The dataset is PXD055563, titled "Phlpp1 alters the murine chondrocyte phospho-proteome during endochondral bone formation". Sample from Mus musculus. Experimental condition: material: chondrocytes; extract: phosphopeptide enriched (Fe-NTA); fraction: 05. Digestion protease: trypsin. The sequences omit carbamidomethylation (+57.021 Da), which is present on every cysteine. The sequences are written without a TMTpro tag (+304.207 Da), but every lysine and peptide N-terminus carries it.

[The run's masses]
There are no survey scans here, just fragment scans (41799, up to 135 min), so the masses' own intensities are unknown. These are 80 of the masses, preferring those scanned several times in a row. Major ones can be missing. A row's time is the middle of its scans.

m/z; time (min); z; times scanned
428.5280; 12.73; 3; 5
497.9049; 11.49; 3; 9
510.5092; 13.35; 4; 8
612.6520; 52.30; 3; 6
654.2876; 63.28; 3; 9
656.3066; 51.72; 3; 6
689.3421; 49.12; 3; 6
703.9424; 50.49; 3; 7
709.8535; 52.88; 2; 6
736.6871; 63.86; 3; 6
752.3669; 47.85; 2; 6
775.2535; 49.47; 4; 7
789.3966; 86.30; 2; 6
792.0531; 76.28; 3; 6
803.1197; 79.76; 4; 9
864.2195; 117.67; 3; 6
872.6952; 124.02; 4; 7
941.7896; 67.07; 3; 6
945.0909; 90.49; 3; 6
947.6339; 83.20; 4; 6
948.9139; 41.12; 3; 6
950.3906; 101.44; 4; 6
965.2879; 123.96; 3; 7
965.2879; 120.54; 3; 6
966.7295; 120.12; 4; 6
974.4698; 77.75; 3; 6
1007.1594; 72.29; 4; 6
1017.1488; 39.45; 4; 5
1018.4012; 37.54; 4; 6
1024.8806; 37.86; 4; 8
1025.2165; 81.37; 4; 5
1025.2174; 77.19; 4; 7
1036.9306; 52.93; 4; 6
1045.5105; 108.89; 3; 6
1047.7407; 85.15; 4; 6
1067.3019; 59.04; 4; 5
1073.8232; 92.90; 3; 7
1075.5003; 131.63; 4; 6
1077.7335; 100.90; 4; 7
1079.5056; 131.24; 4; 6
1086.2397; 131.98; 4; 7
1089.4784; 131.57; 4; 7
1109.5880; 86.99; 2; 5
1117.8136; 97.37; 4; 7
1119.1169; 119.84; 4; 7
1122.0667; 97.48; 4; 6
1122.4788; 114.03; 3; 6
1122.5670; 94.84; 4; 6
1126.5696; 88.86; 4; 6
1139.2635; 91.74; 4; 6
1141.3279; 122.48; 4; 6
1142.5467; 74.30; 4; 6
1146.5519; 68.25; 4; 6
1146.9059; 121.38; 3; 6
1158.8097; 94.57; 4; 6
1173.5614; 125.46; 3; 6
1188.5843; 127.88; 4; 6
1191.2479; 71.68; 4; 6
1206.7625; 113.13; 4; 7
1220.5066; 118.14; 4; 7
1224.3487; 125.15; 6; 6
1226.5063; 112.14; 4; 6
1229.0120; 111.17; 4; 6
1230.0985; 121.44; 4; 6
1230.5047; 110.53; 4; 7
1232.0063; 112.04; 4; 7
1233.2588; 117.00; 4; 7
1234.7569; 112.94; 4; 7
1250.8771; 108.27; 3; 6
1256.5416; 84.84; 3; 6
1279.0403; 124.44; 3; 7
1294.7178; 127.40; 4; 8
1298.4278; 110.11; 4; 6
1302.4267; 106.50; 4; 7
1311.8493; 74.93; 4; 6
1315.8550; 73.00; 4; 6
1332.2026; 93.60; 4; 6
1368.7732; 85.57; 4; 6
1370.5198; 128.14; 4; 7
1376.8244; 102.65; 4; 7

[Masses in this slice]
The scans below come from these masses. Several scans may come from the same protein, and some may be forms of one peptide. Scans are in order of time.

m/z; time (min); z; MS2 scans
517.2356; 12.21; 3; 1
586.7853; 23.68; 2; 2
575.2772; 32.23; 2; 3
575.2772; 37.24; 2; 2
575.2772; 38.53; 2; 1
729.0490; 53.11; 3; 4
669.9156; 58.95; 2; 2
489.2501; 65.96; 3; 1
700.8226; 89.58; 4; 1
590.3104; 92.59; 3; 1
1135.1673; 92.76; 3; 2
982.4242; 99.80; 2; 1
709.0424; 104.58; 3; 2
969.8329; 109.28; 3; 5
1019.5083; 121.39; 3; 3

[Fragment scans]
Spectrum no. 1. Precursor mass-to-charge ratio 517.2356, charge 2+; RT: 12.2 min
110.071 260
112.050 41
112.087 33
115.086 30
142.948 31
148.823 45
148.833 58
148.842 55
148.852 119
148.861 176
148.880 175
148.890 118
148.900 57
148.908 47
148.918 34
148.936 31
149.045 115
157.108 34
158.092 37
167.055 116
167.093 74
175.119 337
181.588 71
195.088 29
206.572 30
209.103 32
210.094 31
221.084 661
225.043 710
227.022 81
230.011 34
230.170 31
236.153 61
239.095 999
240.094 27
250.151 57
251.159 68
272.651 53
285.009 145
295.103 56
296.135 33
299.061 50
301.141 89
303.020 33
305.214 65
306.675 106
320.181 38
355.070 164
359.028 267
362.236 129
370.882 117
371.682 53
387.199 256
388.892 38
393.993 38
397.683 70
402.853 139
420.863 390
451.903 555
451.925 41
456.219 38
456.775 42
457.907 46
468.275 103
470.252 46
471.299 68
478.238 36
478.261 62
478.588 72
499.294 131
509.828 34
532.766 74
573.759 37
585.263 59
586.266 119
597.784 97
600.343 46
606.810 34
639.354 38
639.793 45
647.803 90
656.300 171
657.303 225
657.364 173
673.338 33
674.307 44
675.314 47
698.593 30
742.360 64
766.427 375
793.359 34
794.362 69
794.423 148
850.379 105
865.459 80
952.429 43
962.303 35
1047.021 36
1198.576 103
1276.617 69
Peak annotations:
* 112.087 = imm R-NH3
* 157.108 = y1-H2O+
* 158.092 = y1-NH3+
* 175.119 = y1+
* 305.214 = intact tag
* 362.236 = b1+
* 586.266 = b3+
* 657.303 = b4+
Possible sequences:
* GS(ph)GASDR (70%)
* GSGAS(ph)DR (20%)
Protein: Isthmin-1 (Ism1, A2ATD1)

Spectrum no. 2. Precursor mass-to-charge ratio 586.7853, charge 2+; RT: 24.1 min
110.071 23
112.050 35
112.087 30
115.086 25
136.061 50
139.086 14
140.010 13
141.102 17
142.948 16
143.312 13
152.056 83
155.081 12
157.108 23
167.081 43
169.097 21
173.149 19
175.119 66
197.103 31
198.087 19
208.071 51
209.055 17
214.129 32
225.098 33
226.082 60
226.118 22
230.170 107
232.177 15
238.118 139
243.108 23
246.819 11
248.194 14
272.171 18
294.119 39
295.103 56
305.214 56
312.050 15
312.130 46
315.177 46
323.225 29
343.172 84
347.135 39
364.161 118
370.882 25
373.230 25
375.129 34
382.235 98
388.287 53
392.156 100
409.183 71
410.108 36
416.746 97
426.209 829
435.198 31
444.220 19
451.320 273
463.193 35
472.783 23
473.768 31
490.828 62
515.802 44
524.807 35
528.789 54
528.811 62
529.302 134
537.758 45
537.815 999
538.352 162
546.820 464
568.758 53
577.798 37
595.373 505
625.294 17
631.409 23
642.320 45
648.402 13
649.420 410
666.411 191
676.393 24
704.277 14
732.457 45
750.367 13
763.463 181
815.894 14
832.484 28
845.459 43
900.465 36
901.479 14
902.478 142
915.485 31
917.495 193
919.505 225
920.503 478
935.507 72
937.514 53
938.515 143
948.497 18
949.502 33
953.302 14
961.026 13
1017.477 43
Peak annotations: no ion series assigned
Possible sequences: no peptide assigned

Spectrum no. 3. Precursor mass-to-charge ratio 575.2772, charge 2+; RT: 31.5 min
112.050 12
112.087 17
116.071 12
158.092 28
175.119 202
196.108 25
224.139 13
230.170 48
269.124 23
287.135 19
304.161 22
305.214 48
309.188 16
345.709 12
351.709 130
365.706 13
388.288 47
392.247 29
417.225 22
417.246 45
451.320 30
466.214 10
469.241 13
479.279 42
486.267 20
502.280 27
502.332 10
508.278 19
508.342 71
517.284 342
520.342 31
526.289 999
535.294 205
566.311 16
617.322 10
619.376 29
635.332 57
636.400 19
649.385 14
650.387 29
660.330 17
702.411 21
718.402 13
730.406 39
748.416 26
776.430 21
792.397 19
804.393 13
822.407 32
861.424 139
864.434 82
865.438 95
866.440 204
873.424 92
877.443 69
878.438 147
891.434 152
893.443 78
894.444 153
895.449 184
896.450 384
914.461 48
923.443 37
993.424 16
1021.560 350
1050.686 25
Peak annotations:
* 112.087 = imm R-NH3
* 158.092 = y1-NH3+
* 175.119 = y1+
* 287.135 = y2-NH3+
* 304.161 = y2+
* 305.214 = intact tag
* 392.247 = b1+
* 417.246 = y3+
* 479.279 = b2+
* 486.267 = y4-H3PO4+
* 526.289 = parent-H3PO4++
* 566.311 = b3+
* 635.332 = b4-H3PO4+
* 660.330 = y6-H3PO4+
* 748.416 = b5-H3PO4+
Possible sequences:
* SSSS(ph)LER (98%)
Protein: Sphingosine 1-phosphate receptor 2 (S1pr2, P52592) (or a close relative)

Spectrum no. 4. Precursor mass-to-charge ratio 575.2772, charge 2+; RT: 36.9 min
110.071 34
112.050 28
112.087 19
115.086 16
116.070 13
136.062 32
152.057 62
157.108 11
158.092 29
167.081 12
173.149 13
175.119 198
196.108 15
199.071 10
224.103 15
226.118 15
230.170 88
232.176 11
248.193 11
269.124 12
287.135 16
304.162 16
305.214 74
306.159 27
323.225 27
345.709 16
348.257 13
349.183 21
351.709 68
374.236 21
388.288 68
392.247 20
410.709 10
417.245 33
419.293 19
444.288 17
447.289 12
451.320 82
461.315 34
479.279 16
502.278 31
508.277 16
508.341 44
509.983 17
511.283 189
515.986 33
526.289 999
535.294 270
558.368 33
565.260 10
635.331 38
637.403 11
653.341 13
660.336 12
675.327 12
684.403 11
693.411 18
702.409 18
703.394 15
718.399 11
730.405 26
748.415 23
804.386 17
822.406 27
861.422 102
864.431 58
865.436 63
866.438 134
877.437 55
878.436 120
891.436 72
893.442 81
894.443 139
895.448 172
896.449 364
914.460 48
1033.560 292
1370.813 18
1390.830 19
Peak annotations:
* 112.087 = imm R-NH3
* 157.108 = y1-H2O+
* 158.092 = y1-NH3+
* 175.119 = y1+
* 287.135 = y2-NH3+
* 304.162 = y2+
* 305.214 = intact tag
* 392.247 = b1+
* 417.245 = y3+
* 479.279 = b2+
* 526.289 = parent-H3PO4++
* 635.331 = b4-H3PO4+
* 660.336 = y6-H3PO4+
* 748.415 = b5-H3PO4+
Possible sequences:
* SSSS(ph)LER (50%)
* SSS(ph)SLER (45%)
Protein: Sphingosine 1-phosphate receptor 2 (S1pr2, P52592) (or a close relative)

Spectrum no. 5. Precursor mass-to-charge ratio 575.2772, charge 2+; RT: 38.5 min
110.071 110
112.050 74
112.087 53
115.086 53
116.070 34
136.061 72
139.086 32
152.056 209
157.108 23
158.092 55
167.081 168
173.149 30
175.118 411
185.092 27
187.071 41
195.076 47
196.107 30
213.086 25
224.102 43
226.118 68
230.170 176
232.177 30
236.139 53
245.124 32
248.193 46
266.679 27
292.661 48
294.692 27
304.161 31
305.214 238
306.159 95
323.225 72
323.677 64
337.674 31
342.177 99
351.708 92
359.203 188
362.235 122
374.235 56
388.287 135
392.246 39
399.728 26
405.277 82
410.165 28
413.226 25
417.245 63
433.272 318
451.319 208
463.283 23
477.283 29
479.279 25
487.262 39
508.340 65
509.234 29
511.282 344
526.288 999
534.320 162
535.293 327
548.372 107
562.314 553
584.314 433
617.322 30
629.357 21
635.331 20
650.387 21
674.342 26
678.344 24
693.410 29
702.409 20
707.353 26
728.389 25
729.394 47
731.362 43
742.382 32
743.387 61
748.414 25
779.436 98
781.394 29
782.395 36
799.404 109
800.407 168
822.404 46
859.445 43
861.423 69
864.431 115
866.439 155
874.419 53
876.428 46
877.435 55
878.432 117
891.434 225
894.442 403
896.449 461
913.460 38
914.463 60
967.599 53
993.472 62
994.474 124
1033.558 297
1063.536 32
Peak annotations:
* 112.087 = imm R-NH3
* 157.108 = y1-H2O+
* 158.092 = y1-NH3+
* 175.118 = y1+
* 304.161 = y2+
* 305.214 = intact tag
* 392.246 = b1+
* 417.245 = y3+
* 479.279 = b2+
* 526.288 = parent-H3PO4++
* 635.331 = b4-H3PO4+
* 748.414 = b5-H3PO4+
Possible sequences:
* SSS(ph)SLER (50%)
* SSSS(ph)LER (35%)
* S(ph)SSSLER (5%)
Protein: Sphingosine 1-phosphate receptor 2 (S1pr2, P52592) (or a close relative)

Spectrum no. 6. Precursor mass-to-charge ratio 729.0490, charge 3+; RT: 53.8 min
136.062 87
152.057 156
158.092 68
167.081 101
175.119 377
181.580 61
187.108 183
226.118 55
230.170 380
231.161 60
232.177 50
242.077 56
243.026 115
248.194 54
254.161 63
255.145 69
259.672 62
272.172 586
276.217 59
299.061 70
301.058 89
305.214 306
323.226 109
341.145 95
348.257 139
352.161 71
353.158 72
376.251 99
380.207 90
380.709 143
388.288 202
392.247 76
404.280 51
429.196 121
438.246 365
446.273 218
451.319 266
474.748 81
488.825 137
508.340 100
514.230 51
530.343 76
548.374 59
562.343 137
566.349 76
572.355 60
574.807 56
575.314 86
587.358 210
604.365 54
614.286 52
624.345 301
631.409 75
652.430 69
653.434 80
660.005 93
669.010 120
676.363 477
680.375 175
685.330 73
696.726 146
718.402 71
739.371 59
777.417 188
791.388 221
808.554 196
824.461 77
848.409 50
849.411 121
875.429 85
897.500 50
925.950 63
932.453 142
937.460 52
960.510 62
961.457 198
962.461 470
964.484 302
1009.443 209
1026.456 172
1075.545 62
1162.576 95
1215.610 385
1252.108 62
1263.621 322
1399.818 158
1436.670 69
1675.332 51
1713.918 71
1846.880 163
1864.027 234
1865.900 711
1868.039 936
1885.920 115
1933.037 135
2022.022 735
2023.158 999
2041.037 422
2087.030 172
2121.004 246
Peak annotations:
* 158.092 = y1-NH3+
* 175.119 = y1+
* 254.161 = y2-H2O+
* 255.145 = y2-NH3+
* 272.172 = y2+
* 305.214 = intact tag
* 348.257 = a1+
* 376.251 = b1+
* 438.246 = y4-H3PO4+
* 488.825 = b4++
* 562.343 = b5++
* 624.345 = y6-H3PO4+
* 739.371 = y7-H3PO4+
* 808.554 = b2+
* 964.484 = y9-H3PO4+
* 1399.818 = b8-CH4SO+
Possible sequences:
* AKPAM(ox)PQDSVPS(ph)PR (98%)
Protein: ATP-citrate synthase (Acly, Q3V117)

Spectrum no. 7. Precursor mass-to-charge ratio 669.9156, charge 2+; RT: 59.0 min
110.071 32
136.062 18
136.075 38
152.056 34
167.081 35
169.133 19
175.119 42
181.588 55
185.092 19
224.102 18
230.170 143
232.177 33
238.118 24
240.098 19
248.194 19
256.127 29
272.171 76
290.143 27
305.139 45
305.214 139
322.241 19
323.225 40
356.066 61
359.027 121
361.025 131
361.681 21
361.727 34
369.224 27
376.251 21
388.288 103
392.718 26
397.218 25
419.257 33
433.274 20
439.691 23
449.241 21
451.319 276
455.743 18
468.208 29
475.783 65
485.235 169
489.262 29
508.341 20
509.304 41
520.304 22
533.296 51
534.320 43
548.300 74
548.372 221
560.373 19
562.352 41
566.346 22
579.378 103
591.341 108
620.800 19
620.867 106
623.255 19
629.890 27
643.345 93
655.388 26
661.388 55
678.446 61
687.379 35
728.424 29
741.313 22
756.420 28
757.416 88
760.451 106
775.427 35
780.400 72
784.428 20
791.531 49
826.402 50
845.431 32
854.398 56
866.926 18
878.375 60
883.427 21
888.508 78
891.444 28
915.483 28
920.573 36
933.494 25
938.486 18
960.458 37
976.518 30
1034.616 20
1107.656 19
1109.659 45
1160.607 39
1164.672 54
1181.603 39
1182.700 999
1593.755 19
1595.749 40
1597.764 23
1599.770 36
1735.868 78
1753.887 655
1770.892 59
Peak annotations:
* 305.214 = intact tag
* 451.319 = y1+
* 520.304 = a2+
* 548.300 = b2+
* 661.388 = b3+
* 678.446 = y4+
* 757.416 = b5-H2O+
* 775.427 = b5+
* 791.531 = y5+
* 888.508 = b6+
Possible sequences:
* DQLGGLK (85%)
Protein: E3 ubiquitin-protein ligase HERC2 (Herc2, Q4U2R1)

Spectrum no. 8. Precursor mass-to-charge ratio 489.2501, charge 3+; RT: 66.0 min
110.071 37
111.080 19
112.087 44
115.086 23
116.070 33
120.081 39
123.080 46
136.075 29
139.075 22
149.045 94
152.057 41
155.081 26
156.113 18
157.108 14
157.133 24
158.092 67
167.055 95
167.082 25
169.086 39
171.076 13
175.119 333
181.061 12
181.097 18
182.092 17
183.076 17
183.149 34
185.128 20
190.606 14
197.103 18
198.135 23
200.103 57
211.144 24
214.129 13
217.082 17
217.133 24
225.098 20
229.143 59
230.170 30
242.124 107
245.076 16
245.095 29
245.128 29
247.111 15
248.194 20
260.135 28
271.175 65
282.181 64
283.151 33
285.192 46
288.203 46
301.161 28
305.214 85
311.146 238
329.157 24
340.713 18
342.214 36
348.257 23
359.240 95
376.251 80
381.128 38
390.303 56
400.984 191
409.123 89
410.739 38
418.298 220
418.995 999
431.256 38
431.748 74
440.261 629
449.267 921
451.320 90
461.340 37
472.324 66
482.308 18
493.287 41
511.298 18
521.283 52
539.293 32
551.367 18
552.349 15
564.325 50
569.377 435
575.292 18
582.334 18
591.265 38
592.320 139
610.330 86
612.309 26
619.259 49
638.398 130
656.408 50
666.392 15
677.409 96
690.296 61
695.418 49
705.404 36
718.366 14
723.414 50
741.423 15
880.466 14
Peak annotations: no ion series assigned
Possible sequences: no reliable match

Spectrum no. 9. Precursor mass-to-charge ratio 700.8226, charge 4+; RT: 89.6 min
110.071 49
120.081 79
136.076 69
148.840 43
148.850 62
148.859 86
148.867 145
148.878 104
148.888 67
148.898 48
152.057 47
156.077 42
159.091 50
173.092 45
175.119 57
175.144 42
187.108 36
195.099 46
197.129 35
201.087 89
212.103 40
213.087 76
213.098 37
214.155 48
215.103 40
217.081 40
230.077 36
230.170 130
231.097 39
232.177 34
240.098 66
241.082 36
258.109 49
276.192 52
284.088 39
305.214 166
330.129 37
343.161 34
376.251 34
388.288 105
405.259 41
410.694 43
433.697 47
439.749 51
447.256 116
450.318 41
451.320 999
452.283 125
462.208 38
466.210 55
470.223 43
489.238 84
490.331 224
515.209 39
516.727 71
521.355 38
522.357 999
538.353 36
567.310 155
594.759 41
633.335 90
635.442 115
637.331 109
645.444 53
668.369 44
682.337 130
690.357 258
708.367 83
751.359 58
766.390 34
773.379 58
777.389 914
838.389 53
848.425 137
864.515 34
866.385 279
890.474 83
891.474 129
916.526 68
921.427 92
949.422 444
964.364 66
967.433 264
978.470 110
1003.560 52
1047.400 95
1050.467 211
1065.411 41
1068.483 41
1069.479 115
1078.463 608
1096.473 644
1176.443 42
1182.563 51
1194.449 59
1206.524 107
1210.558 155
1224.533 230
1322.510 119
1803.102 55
Peak annotations:
* 120.081 = imm F
* 305.214 = intact tag
* 330.129 = AEE internal
* 343.161 = DNL internal
* 451.320 = y1+
* 452.283 = b1+
* 522.357 = y2+
* 567.310 = b2+
* 635.442 = y3+
* 682.337 = b3+
* 751.359 = b4-H3PO4+
* 864.515 = y5+
* 866.385 = b5-H3PO4+
* 964.364 = b5+
* 967.433 = b6-H3PO4+
* 1047.400 = b6-H2O+
* 1065.411 = b6+
* 1096.473 = b7-H3PO4+
* 1176.443 = b7-H2O+
* 1194.449 = b7+
* 1224.533 = b8-H3PO4+
* 1322.510 = b8+
Possible sequences:
* FDDS(ph)DTEQIAEEGDDNLAK (99%)
Protein: a variant or close relative of 1-phosphatidylinositol 3-phosphate 5-kinase (Pikfyve, Q9Z1T6)

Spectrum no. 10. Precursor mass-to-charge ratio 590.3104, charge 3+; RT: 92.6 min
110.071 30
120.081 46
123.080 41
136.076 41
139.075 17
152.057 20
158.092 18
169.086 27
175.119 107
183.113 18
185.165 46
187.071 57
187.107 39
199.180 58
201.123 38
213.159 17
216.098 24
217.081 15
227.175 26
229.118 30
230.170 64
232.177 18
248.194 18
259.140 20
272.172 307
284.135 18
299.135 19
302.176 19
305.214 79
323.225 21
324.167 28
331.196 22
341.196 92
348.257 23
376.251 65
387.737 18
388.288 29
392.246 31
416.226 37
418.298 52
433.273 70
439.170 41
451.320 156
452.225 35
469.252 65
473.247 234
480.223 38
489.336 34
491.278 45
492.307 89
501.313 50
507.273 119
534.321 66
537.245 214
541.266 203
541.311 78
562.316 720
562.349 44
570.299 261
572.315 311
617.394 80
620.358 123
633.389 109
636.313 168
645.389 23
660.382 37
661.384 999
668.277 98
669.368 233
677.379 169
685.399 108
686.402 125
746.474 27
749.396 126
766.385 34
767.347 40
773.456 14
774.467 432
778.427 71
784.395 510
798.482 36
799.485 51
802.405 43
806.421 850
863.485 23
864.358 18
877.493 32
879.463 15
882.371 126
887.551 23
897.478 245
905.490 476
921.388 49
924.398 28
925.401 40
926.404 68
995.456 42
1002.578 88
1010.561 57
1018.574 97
Peak annotations:
* 158.092 = y1-NH3+
* 175.119 = y1+
* 183.113 = VT-H2O internal
* 185.165 = VL-CO internal
* 187.071 = GE internal
* 199.180 = LL-CO internal
* 201.123 = VT internal
* 213.159 = VL internal
* 227.175 = LL internal
* 229.118 = EV internal
* 272.172 = y2+
* 305.214 = intact tag
* 341.196 = y3-H3PO4+
* 348.257 = a1+
* 376.251 = b1+
* 433.273 = b2+
* 439.170 = y3+
* 469.252 = y4-H3PO4+
* 534.321 = a3+
* 562.316 = b3+
* 570.299 = y5-H3PO4+
* 633.389 = a4+
* 661.384 = b4+
* 668.277 = y5+
* 669.368 = y6-H3PO4+
* 746.474 = a5+
* 767.347 = y6+
* 774.467 = b5+
* 784.395 = y7-H3PO4+
* 864.358 = y7-H2O+
* 882.371 = y7+
* 887.551 = b6+
* 897.478 = y8-H3PO4+
* 995.456 = y8+
* 1002.578 = b7+
* 1010.561 = y9-H3PO4+
Possible sequences:
* AGEVLLDVTQS(ph)PR (99%)
Protein: ATPase family gene 2 protein homolog A (Afg2a, Q3UMC0)

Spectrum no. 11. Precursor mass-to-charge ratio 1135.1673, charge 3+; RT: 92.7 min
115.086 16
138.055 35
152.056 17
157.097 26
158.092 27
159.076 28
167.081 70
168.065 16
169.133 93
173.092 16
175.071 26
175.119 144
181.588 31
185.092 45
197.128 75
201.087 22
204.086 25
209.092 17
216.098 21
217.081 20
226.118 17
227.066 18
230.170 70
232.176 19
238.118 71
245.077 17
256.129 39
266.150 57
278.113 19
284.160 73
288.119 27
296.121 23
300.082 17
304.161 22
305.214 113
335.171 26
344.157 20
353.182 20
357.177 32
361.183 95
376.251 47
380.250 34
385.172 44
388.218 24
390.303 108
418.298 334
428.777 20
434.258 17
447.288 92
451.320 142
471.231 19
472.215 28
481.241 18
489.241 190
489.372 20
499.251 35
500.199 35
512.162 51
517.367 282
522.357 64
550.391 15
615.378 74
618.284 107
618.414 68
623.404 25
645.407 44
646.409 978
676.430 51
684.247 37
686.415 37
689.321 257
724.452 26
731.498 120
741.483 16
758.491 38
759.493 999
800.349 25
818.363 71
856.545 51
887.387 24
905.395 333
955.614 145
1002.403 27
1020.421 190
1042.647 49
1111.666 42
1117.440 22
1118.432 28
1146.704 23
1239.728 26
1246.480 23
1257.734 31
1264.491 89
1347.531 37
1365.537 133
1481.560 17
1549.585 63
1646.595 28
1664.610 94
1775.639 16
Peak annotations:
* 157.097 = PS-CO internal
* 158.092 = y1-NH3+
* 159.076 = SA internal
* 167.081 = PS-H2O internal
* 169.133 = PV-CO internal
* 173.092 = AE-CO internal
* 175.071 = SS internal
* 175.119 = y1+
* 185.092 = PS internal
* 197.128 = PV internal
* 201.087 = AE internal
* 216.098 = SQ internal
* 217.081 = DT internal
* 226.118 = QP internal
* 227.066 = ED-H2O internal
* 238.118 = PSA-H2O internal
* 245.077 = ED internal
* 256.129 = PSA internal
* 266.150 = PVS-H2O internal
* 284.160 = PVS internal
* 288.119 = SAE internal
* 304.161 = y2+
* 305.214 = intact tag
* 344.157 = y3-NH3+
* 361.183 = y3+
* 385.172 = PSAE internal
* 390.303 = a1+
* 418.298 = b1+
* 471.231 = y4-H2O+
* 472.215 = y4-NH3+
* 489.241 = y4+
* 489.372 = a2+
* 499.251 = PVSSQ internal
* 500.199 = PSAED internal
* 517.367 = b2+
* 618.284 = y5+
* 618.414 = a3+
* 646.409 = b3+
* 689.321 = y6+
* 731.498 = a4+
* 741.483 = b4-H2O+
* 759.493 = b4+
* 800.349 = y7-H2O+
* 818.363 = y7+
* 856.545 = b5+
* 887.387 = y8-H2O+
* 905.395 = y8+
* 955.614 = b6+
* 1002.403 = y9-H2O+
* 1020.421 = y9+
* 1042.647 = b7+
* 1111.666 = b8-H2O+
* 1117.440 = y10-H2O+
* 1118.432 = y10-NH3+
* 1239.728 = b9-H2O+
* 1246.480 = y11-H2O+
* 1257.734 = b9+
* 1264.491 = y11+
* 1347.531 = y12-H2O+
* 1365.537 = y12+
* 1549.585 = y14-H3PO4+
* 1664.610 = y15-H3PO4+
Possible sequences:
* LVELPVSSQPSAEDS(ph)DTEDDSEAEQGER (90%)
Protein: E3 ubiquitin-protein ligase HERC2 (Herc2, Q4U2R1)

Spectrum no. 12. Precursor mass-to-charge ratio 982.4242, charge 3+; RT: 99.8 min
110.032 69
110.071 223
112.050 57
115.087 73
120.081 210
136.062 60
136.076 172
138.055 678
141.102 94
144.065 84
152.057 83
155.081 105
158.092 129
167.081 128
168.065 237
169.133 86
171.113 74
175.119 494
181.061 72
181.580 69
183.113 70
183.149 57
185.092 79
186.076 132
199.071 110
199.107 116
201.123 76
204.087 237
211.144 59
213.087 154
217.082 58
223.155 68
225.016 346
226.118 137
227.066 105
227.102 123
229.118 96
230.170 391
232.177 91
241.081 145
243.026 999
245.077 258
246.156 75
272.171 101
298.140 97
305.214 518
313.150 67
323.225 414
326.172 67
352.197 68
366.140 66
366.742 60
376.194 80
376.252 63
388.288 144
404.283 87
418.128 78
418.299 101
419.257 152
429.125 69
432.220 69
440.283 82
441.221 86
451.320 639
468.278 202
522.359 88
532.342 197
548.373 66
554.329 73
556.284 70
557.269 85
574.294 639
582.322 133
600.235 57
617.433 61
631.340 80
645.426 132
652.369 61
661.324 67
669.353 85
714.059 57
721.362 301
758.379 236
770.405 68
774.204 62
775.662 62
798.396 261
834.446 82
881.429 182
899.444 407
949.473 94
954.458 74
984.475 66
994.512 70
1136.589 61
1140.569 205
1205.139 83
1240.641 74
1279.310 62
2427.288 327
Peak annotations:
* 120.081 = imm F
* 136.076 = imm Y
* 158.092 = y1-NH3+
* 175.119 = y1+
* 305.214 = intact tag
* 313.150 = PTN internal
* 376.194 = y3+
* 419.257 = b1+
* 554.329 = a2+
* 556.284 = y5-H2O+
* 557.269 = y5-NH3+
* 574.294 = y5+
* 582.322 = b2+
* 669.353 = b3+
* 721.362 = y6+
* 770.405 = a4+
* 798.396 = b4+
* 834.446 = y7+
* 881.429 = b5-H2O+
* 899.444 = b5+
* 949.473 = y8+
* 994.512 = b6-H2O+
* 1240.641 = b8+
Possible sequences:
* NYSETIEVDDS(ph)DEDDIFPTNSR (90%)
* NYSET(ph)IEVDDSDEDDIFPTNSR (5%)
Protein: Double-strand break repair protein MRE11 (Mre11, Q61216)

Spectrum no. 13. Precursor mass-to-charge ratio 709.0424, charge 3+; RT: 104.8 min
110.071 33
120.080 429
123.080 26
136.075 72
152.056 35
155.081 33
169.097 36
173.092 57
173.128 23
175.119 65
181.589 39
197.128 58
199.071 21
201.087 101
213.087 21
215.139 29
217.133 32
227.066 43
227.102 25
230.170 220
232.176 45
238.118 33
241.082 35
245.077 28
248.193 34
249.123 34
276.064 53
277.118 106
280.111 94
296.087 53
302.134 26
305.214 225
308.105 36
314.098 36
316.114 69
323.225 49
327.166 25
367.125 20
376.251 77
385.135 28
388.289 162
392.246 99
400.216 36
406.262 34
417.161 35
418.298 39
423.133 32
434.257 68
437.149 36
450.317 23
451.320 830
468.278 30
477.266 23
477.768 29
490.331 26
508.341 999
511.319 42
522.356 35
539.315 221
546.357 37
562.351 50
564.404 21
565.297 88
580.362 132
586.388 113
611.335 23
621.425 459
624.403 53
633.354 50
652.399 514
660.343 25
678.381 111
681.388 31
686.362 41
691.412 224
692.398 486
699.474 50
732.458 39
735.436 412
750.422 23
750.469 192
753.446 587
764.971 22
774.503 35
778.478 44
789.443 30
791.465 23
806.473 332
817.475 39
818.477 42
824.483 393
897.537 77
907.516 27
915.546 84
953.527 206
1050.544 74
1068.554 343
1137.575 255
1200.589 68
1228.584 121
Peak annotations:
* 120.080 = imm F
* 155.081 = TA-H2O internal
* 173.092 = TA internal
* 197.128 = LT-H2O internal
* 201.087 = AE internal
* 215.139 = LT internal
* 227.066 = ED-H2O internal
* 245.077 = ED internal
* 249.123 = FE-CO internal
* 276.064 = DC internal
* 277.118 = FE internal
* 280.111 = CF-CO internal
* 302.134 = TAE internal
* 305.214 = intact tag
* 308.105 = CF internal
* 316.114 = AED internal
* 392.246 = b1+
* 417.161 = TAED internal
* 423.133 = DCF internal
* 437.149 = CFE internal
* 451.320 = y1+
* 490.331 = y2-H2O+
* 508.341 = y2+
* 511.319 = a2+
* 539.315 = b2+
* 621.425 = y3+
* 624.403 = a3+
* 652.399 = b3+
* 732.458 = y4-H2O+
* 735.436 = b4-H2O+
* 750.469 = y4+
* 753.446 = b4+
* 806.473 = b5-H2O+
* 824.483 = b5+
* 897.537 = y5+
* 953.527 = b6+
* 1050.544 = b7-H2O+
* 1068.554 = b7+
* 1200.589 = a8+
* 1228.584 = b8+
Possible sequences:
* SFLTAEDCFELGK (99%)
Protein: Prolyl 4-hydroxylase subunit alpha-1 (P4ha1, Q60715)

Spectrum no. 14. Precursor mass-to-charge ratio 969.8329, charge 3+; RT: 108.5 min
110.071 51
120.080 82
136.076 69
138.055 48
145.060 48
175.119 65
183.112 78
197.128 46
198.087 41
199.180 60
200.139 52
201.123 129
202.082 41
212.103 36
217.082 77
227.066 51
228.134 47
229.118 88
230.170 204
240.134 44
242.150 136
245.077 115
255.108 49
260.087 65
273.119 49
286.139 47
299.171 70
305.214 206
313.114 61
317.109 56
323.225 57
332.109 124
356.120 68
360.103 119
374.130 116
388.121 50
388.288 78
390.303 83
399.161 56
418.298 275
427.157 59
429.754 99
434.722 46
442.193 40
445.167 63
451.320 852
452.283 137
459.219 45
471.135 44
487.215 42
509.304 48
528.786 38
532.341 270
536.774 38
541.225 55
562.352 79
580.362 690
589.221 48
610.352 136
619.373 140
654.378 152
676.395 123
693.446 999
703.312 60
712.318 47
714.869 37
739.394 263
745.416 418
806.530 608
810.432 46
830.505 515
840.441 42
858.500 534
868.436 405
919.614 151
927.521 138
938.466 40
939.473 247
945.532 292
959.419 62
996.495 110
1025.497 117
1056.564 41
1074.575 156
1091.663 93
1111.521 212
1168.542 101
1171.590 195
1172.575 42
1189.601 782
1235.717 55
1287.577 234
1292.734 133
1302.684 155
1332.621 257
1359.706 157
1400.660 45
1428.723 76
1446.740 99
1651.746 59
Peak annotations:
* 145.060 = SG internal
* 183.112 = LS-H2O internal
* 201.123 = LS internal
* 202.082 = NS internal
* 217.082 = SE internal
* 227.066 = ED-H2O internal
* 229.118 = DL internal
* 245.077 = ED internal
* 260.087 = SGD internal
* 273.119 = GSAG internal
* 286.139 = DLG internal
* 305.214 = intact tag
* 317.109 = GSGD internal
* 332.109 = SED internal
* 390.303 = a1+
* 418.298 = b1+
* 451.320 = y1+
* 532.341 = b2+
* 562.352 = y2-H2O+
* 580.362 = y2+
* 619.373 = b3+
* 676.395 = b4+
* 693.446 = y3+
* 745.416 = b5-H3PO4+
* 806.530 = y4+
* 858.500 = b6-H3PO4+
* 919.614 = y5+
* 938.466 = b6-H2O+
* 945.532 = b7-H3PO4+
* 1025.497 = b7-H2O+
* 1074.575 = b8-H3PO4+
* 1091.663 = y7+
* 1189.601 = b9-H3PO4+
* 1235.717 = y9+
* 1287.577 = b9+
* 1292.734 = y10+
* 1302.684 = b10-H3PO4+
* 1359.706 = b11-H3PO4+
* 1400.660 = b10+
* 1446.740 = b12-H3PO4+
Possible sequences:
* LNSGS(ph)LSEDLGSAGGSGDIILEK (99%)
Protein: Histone-lysine N-methyltransferase EHMT2 (Ehmt2, Q9Z148)

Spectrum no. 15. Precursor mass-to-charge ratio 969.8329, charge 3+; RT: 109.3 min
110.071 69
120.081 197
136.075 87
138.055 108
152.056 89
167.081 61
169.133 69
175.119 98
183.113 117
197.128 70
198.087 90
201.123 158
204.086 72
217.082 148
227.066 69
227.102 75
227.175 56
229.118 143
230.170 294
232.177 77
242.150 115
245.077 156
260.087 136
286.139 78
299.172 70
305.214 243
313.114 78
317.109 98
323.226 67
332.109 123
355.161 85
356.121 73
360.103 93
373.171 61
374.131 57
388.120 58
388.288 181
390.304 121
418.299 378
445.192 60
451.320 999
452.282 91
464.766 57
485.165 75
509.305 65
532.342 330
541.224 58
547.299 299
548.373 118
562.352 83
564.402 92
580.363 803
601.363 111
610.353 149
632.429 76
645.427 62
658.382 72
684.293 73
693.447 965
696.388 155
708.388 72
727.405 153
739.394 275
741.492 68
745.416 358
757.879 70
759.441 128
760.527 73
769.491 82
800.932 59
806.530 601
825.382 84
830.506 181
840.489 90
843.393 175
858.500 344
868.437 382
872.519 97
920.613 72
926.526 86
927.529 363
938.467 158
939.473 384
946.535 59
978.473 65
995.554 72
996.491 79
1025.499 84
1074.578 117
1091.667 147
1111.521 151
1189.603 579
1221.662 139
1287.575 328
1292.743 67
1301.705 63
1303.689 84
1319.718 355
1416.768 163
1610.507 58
Same precursor as scan 14. A modification may sit on another residue here, which would move the fragments between the two sites. The peaks in common include scan 14's b2+, b9+, y1+, y2+, y3+, y4+, y7+ and y10+.
Peak annotations:
* 183.113 = SL-H2O internal
* 201.123 = SL internal
* 217.082 = SE internal
* 227.066 = ED-H2O internal
* 227.175 = II internal
* 229.118 = DL internal
* 245.077 = ED internal
* 260.087 = SGD internal
* 286.139 = DLG internal
* 305.214 = intact tag
* 317.109 = GSGD internal
* 332.109 = SED internal
* 373.171 = DLGS internal
* 390.304 = a1+
* 418.299 = b1+
* 445.192 = LSED internal
* 451.320 = y1+
* 532.342 = b2+
* 562.352 = y2-H2O+
* 580.363 = y2+
* 601.363 = b3-H3PO4+
* 658.382 = b4-H3PO4+
* 693.447 = y3+
* 745.416 = b5-H3PO4+
* 806.530 = y4+
* 825.382 = b5-H2O+
* 843.393 = b5+
* 858.500 = b6-H3PO4+
* 938.467 = b6-H2O+
* 1025.499 = b7-H2O+
* 1074.578 = b8-H3PO4+
* 1091.667 = y7+
* 1189.603 = b9-H3PO4+
* 1287.575 = b9+
* 1292.743 = y10+
Possible sequences:
* LNS(ph)GSLSEDLGSAGGSGDIILEK (98%)
Protein: Histone-lysine N-methyltransferase EHMT2 (Ehmt2, Q9Z148)

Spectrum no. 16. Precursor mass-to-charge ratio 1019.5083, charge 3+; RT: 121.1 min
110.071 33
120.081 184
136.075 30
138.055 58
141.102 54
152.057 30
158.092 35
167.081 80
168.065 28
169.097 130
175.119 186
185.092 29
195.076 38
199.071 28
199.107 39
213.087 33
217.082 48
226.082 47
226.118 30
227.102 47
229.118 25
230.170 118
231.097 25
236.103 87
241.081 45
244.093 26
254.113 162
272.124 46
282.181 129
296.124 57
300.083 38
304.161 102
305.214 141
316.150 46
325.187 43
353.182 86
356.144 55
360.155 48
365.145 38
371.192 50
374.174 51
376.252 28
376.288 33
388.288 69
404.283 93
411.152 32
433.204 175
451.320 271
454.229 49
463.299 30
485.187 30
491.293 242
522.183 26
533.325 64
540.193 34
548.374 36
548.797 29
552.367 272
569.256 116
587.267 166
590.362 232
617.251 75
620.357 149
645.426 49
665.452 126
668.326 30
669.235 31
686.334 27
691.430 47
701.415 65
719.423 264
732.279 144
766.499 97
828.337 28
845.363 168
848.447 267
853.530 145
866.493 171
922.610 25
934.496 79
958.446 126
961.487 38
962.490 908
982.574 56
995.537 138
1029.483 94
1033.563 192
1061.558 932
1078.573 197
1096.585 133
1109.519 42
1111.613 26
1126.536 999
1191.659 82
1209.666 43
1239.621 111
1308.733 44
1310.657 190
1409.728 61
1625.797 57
Peak annotations:
* 120.081 = imm F
* 305.214 = intact tag
* 316.150 = ESV internal
* 356.144 = PEE internal
* 376.288 = a1+
* 404.283 = b1+
* 451.320 = y1+
* 485.187 = PEEE internal
* 533.325 = b2+
* 552.367 = y2+
* 620.357 = b3+
* 665.452 = y3+
* 691.430 = a4+
* 701.415 = b4-H2O+
* 719.423 = b4+
* 766.499 = y4+
* 853.530 = y5+
* 866.493 = b5+
* 982.574 = y6+
* 995.537 = b6+
* 1078.573 = b7-H2O+
* 1096.585 = b7+
* 1111.613 = y7+
* 1191.659 = b8-H2O+
* 1209.666 = b8+
* 1308.733 = b9+
Possible sequences:
* VESVFETLVEDS(ph)PEEESTLTK (99%)
Protein: Hypoxia up-regulated protein 1 (Hyou1, Q9JKR6)

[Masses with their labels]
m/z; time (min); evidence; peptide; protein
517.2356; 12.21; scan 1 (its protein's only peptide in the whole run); GS(ph)GASDR (site uncertain); Ism1 (rests on one peptide)
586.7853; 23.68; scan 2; unknown; -
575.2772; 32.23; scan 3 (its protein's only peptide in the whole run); SSSS(ph)LER; S1pr2 (or a close relative) (rests on one peptide)
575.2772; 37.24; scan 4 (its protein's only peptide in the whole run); SSSS(ph)LER (site uncertain); S1pr2 (or a close relative) (rests on one peptide)
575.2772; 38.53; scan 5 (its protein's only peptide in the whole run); SSS(ph)SLER (site uncertain); S1pr2 (or a close relative) (rests on one peptide)
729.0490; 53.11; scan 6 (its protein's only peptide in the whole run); AKPAM(ox)PQDSVPS(ph)PR; Acly (rests on one peptide)
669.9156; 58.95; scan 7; DQLGGLK; Herc2
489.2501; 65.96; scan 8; unknown; -
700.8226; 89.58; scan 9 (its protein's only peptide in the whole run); FDDS(ph)DTEQIAEEGDDNLAK; a variant or close relative of Pikfyve (rests on one peptide)
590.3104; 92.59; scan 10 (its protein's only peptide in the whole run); AGEVLLDVTQS(ph)PR; Afg2a (rests on one peptide)
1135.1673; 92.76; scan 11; LVELPVSSQPSAEDS(ph)DTEDDSEAEQGER; Herc2
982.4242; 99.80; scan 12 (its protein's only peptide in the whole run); NYSETIEVDDS(ph)DEDDIFPTNSR (site uncertain); Mre11 (rests on one peptide)
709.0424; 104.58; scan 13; SFLTAEDCFELGK; P4ha1
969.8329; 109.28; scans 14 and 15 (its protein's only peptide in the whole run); LNSGS(ph)LSEDLGSAGGSGDIILEK; Ehmt2 (rests on one peptide)
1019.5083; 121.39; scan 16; VESVFETLVEDS(ph)PEEESTLTK; Hyou1

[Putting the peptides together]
- Scans 7 and 11: 2 peptides of E3 ubiquitin-protein ligase HERC2 (Herc2, Q4U2R1). These scans cover residues 1929-1956 and 2971-2977 of its 4836 residues.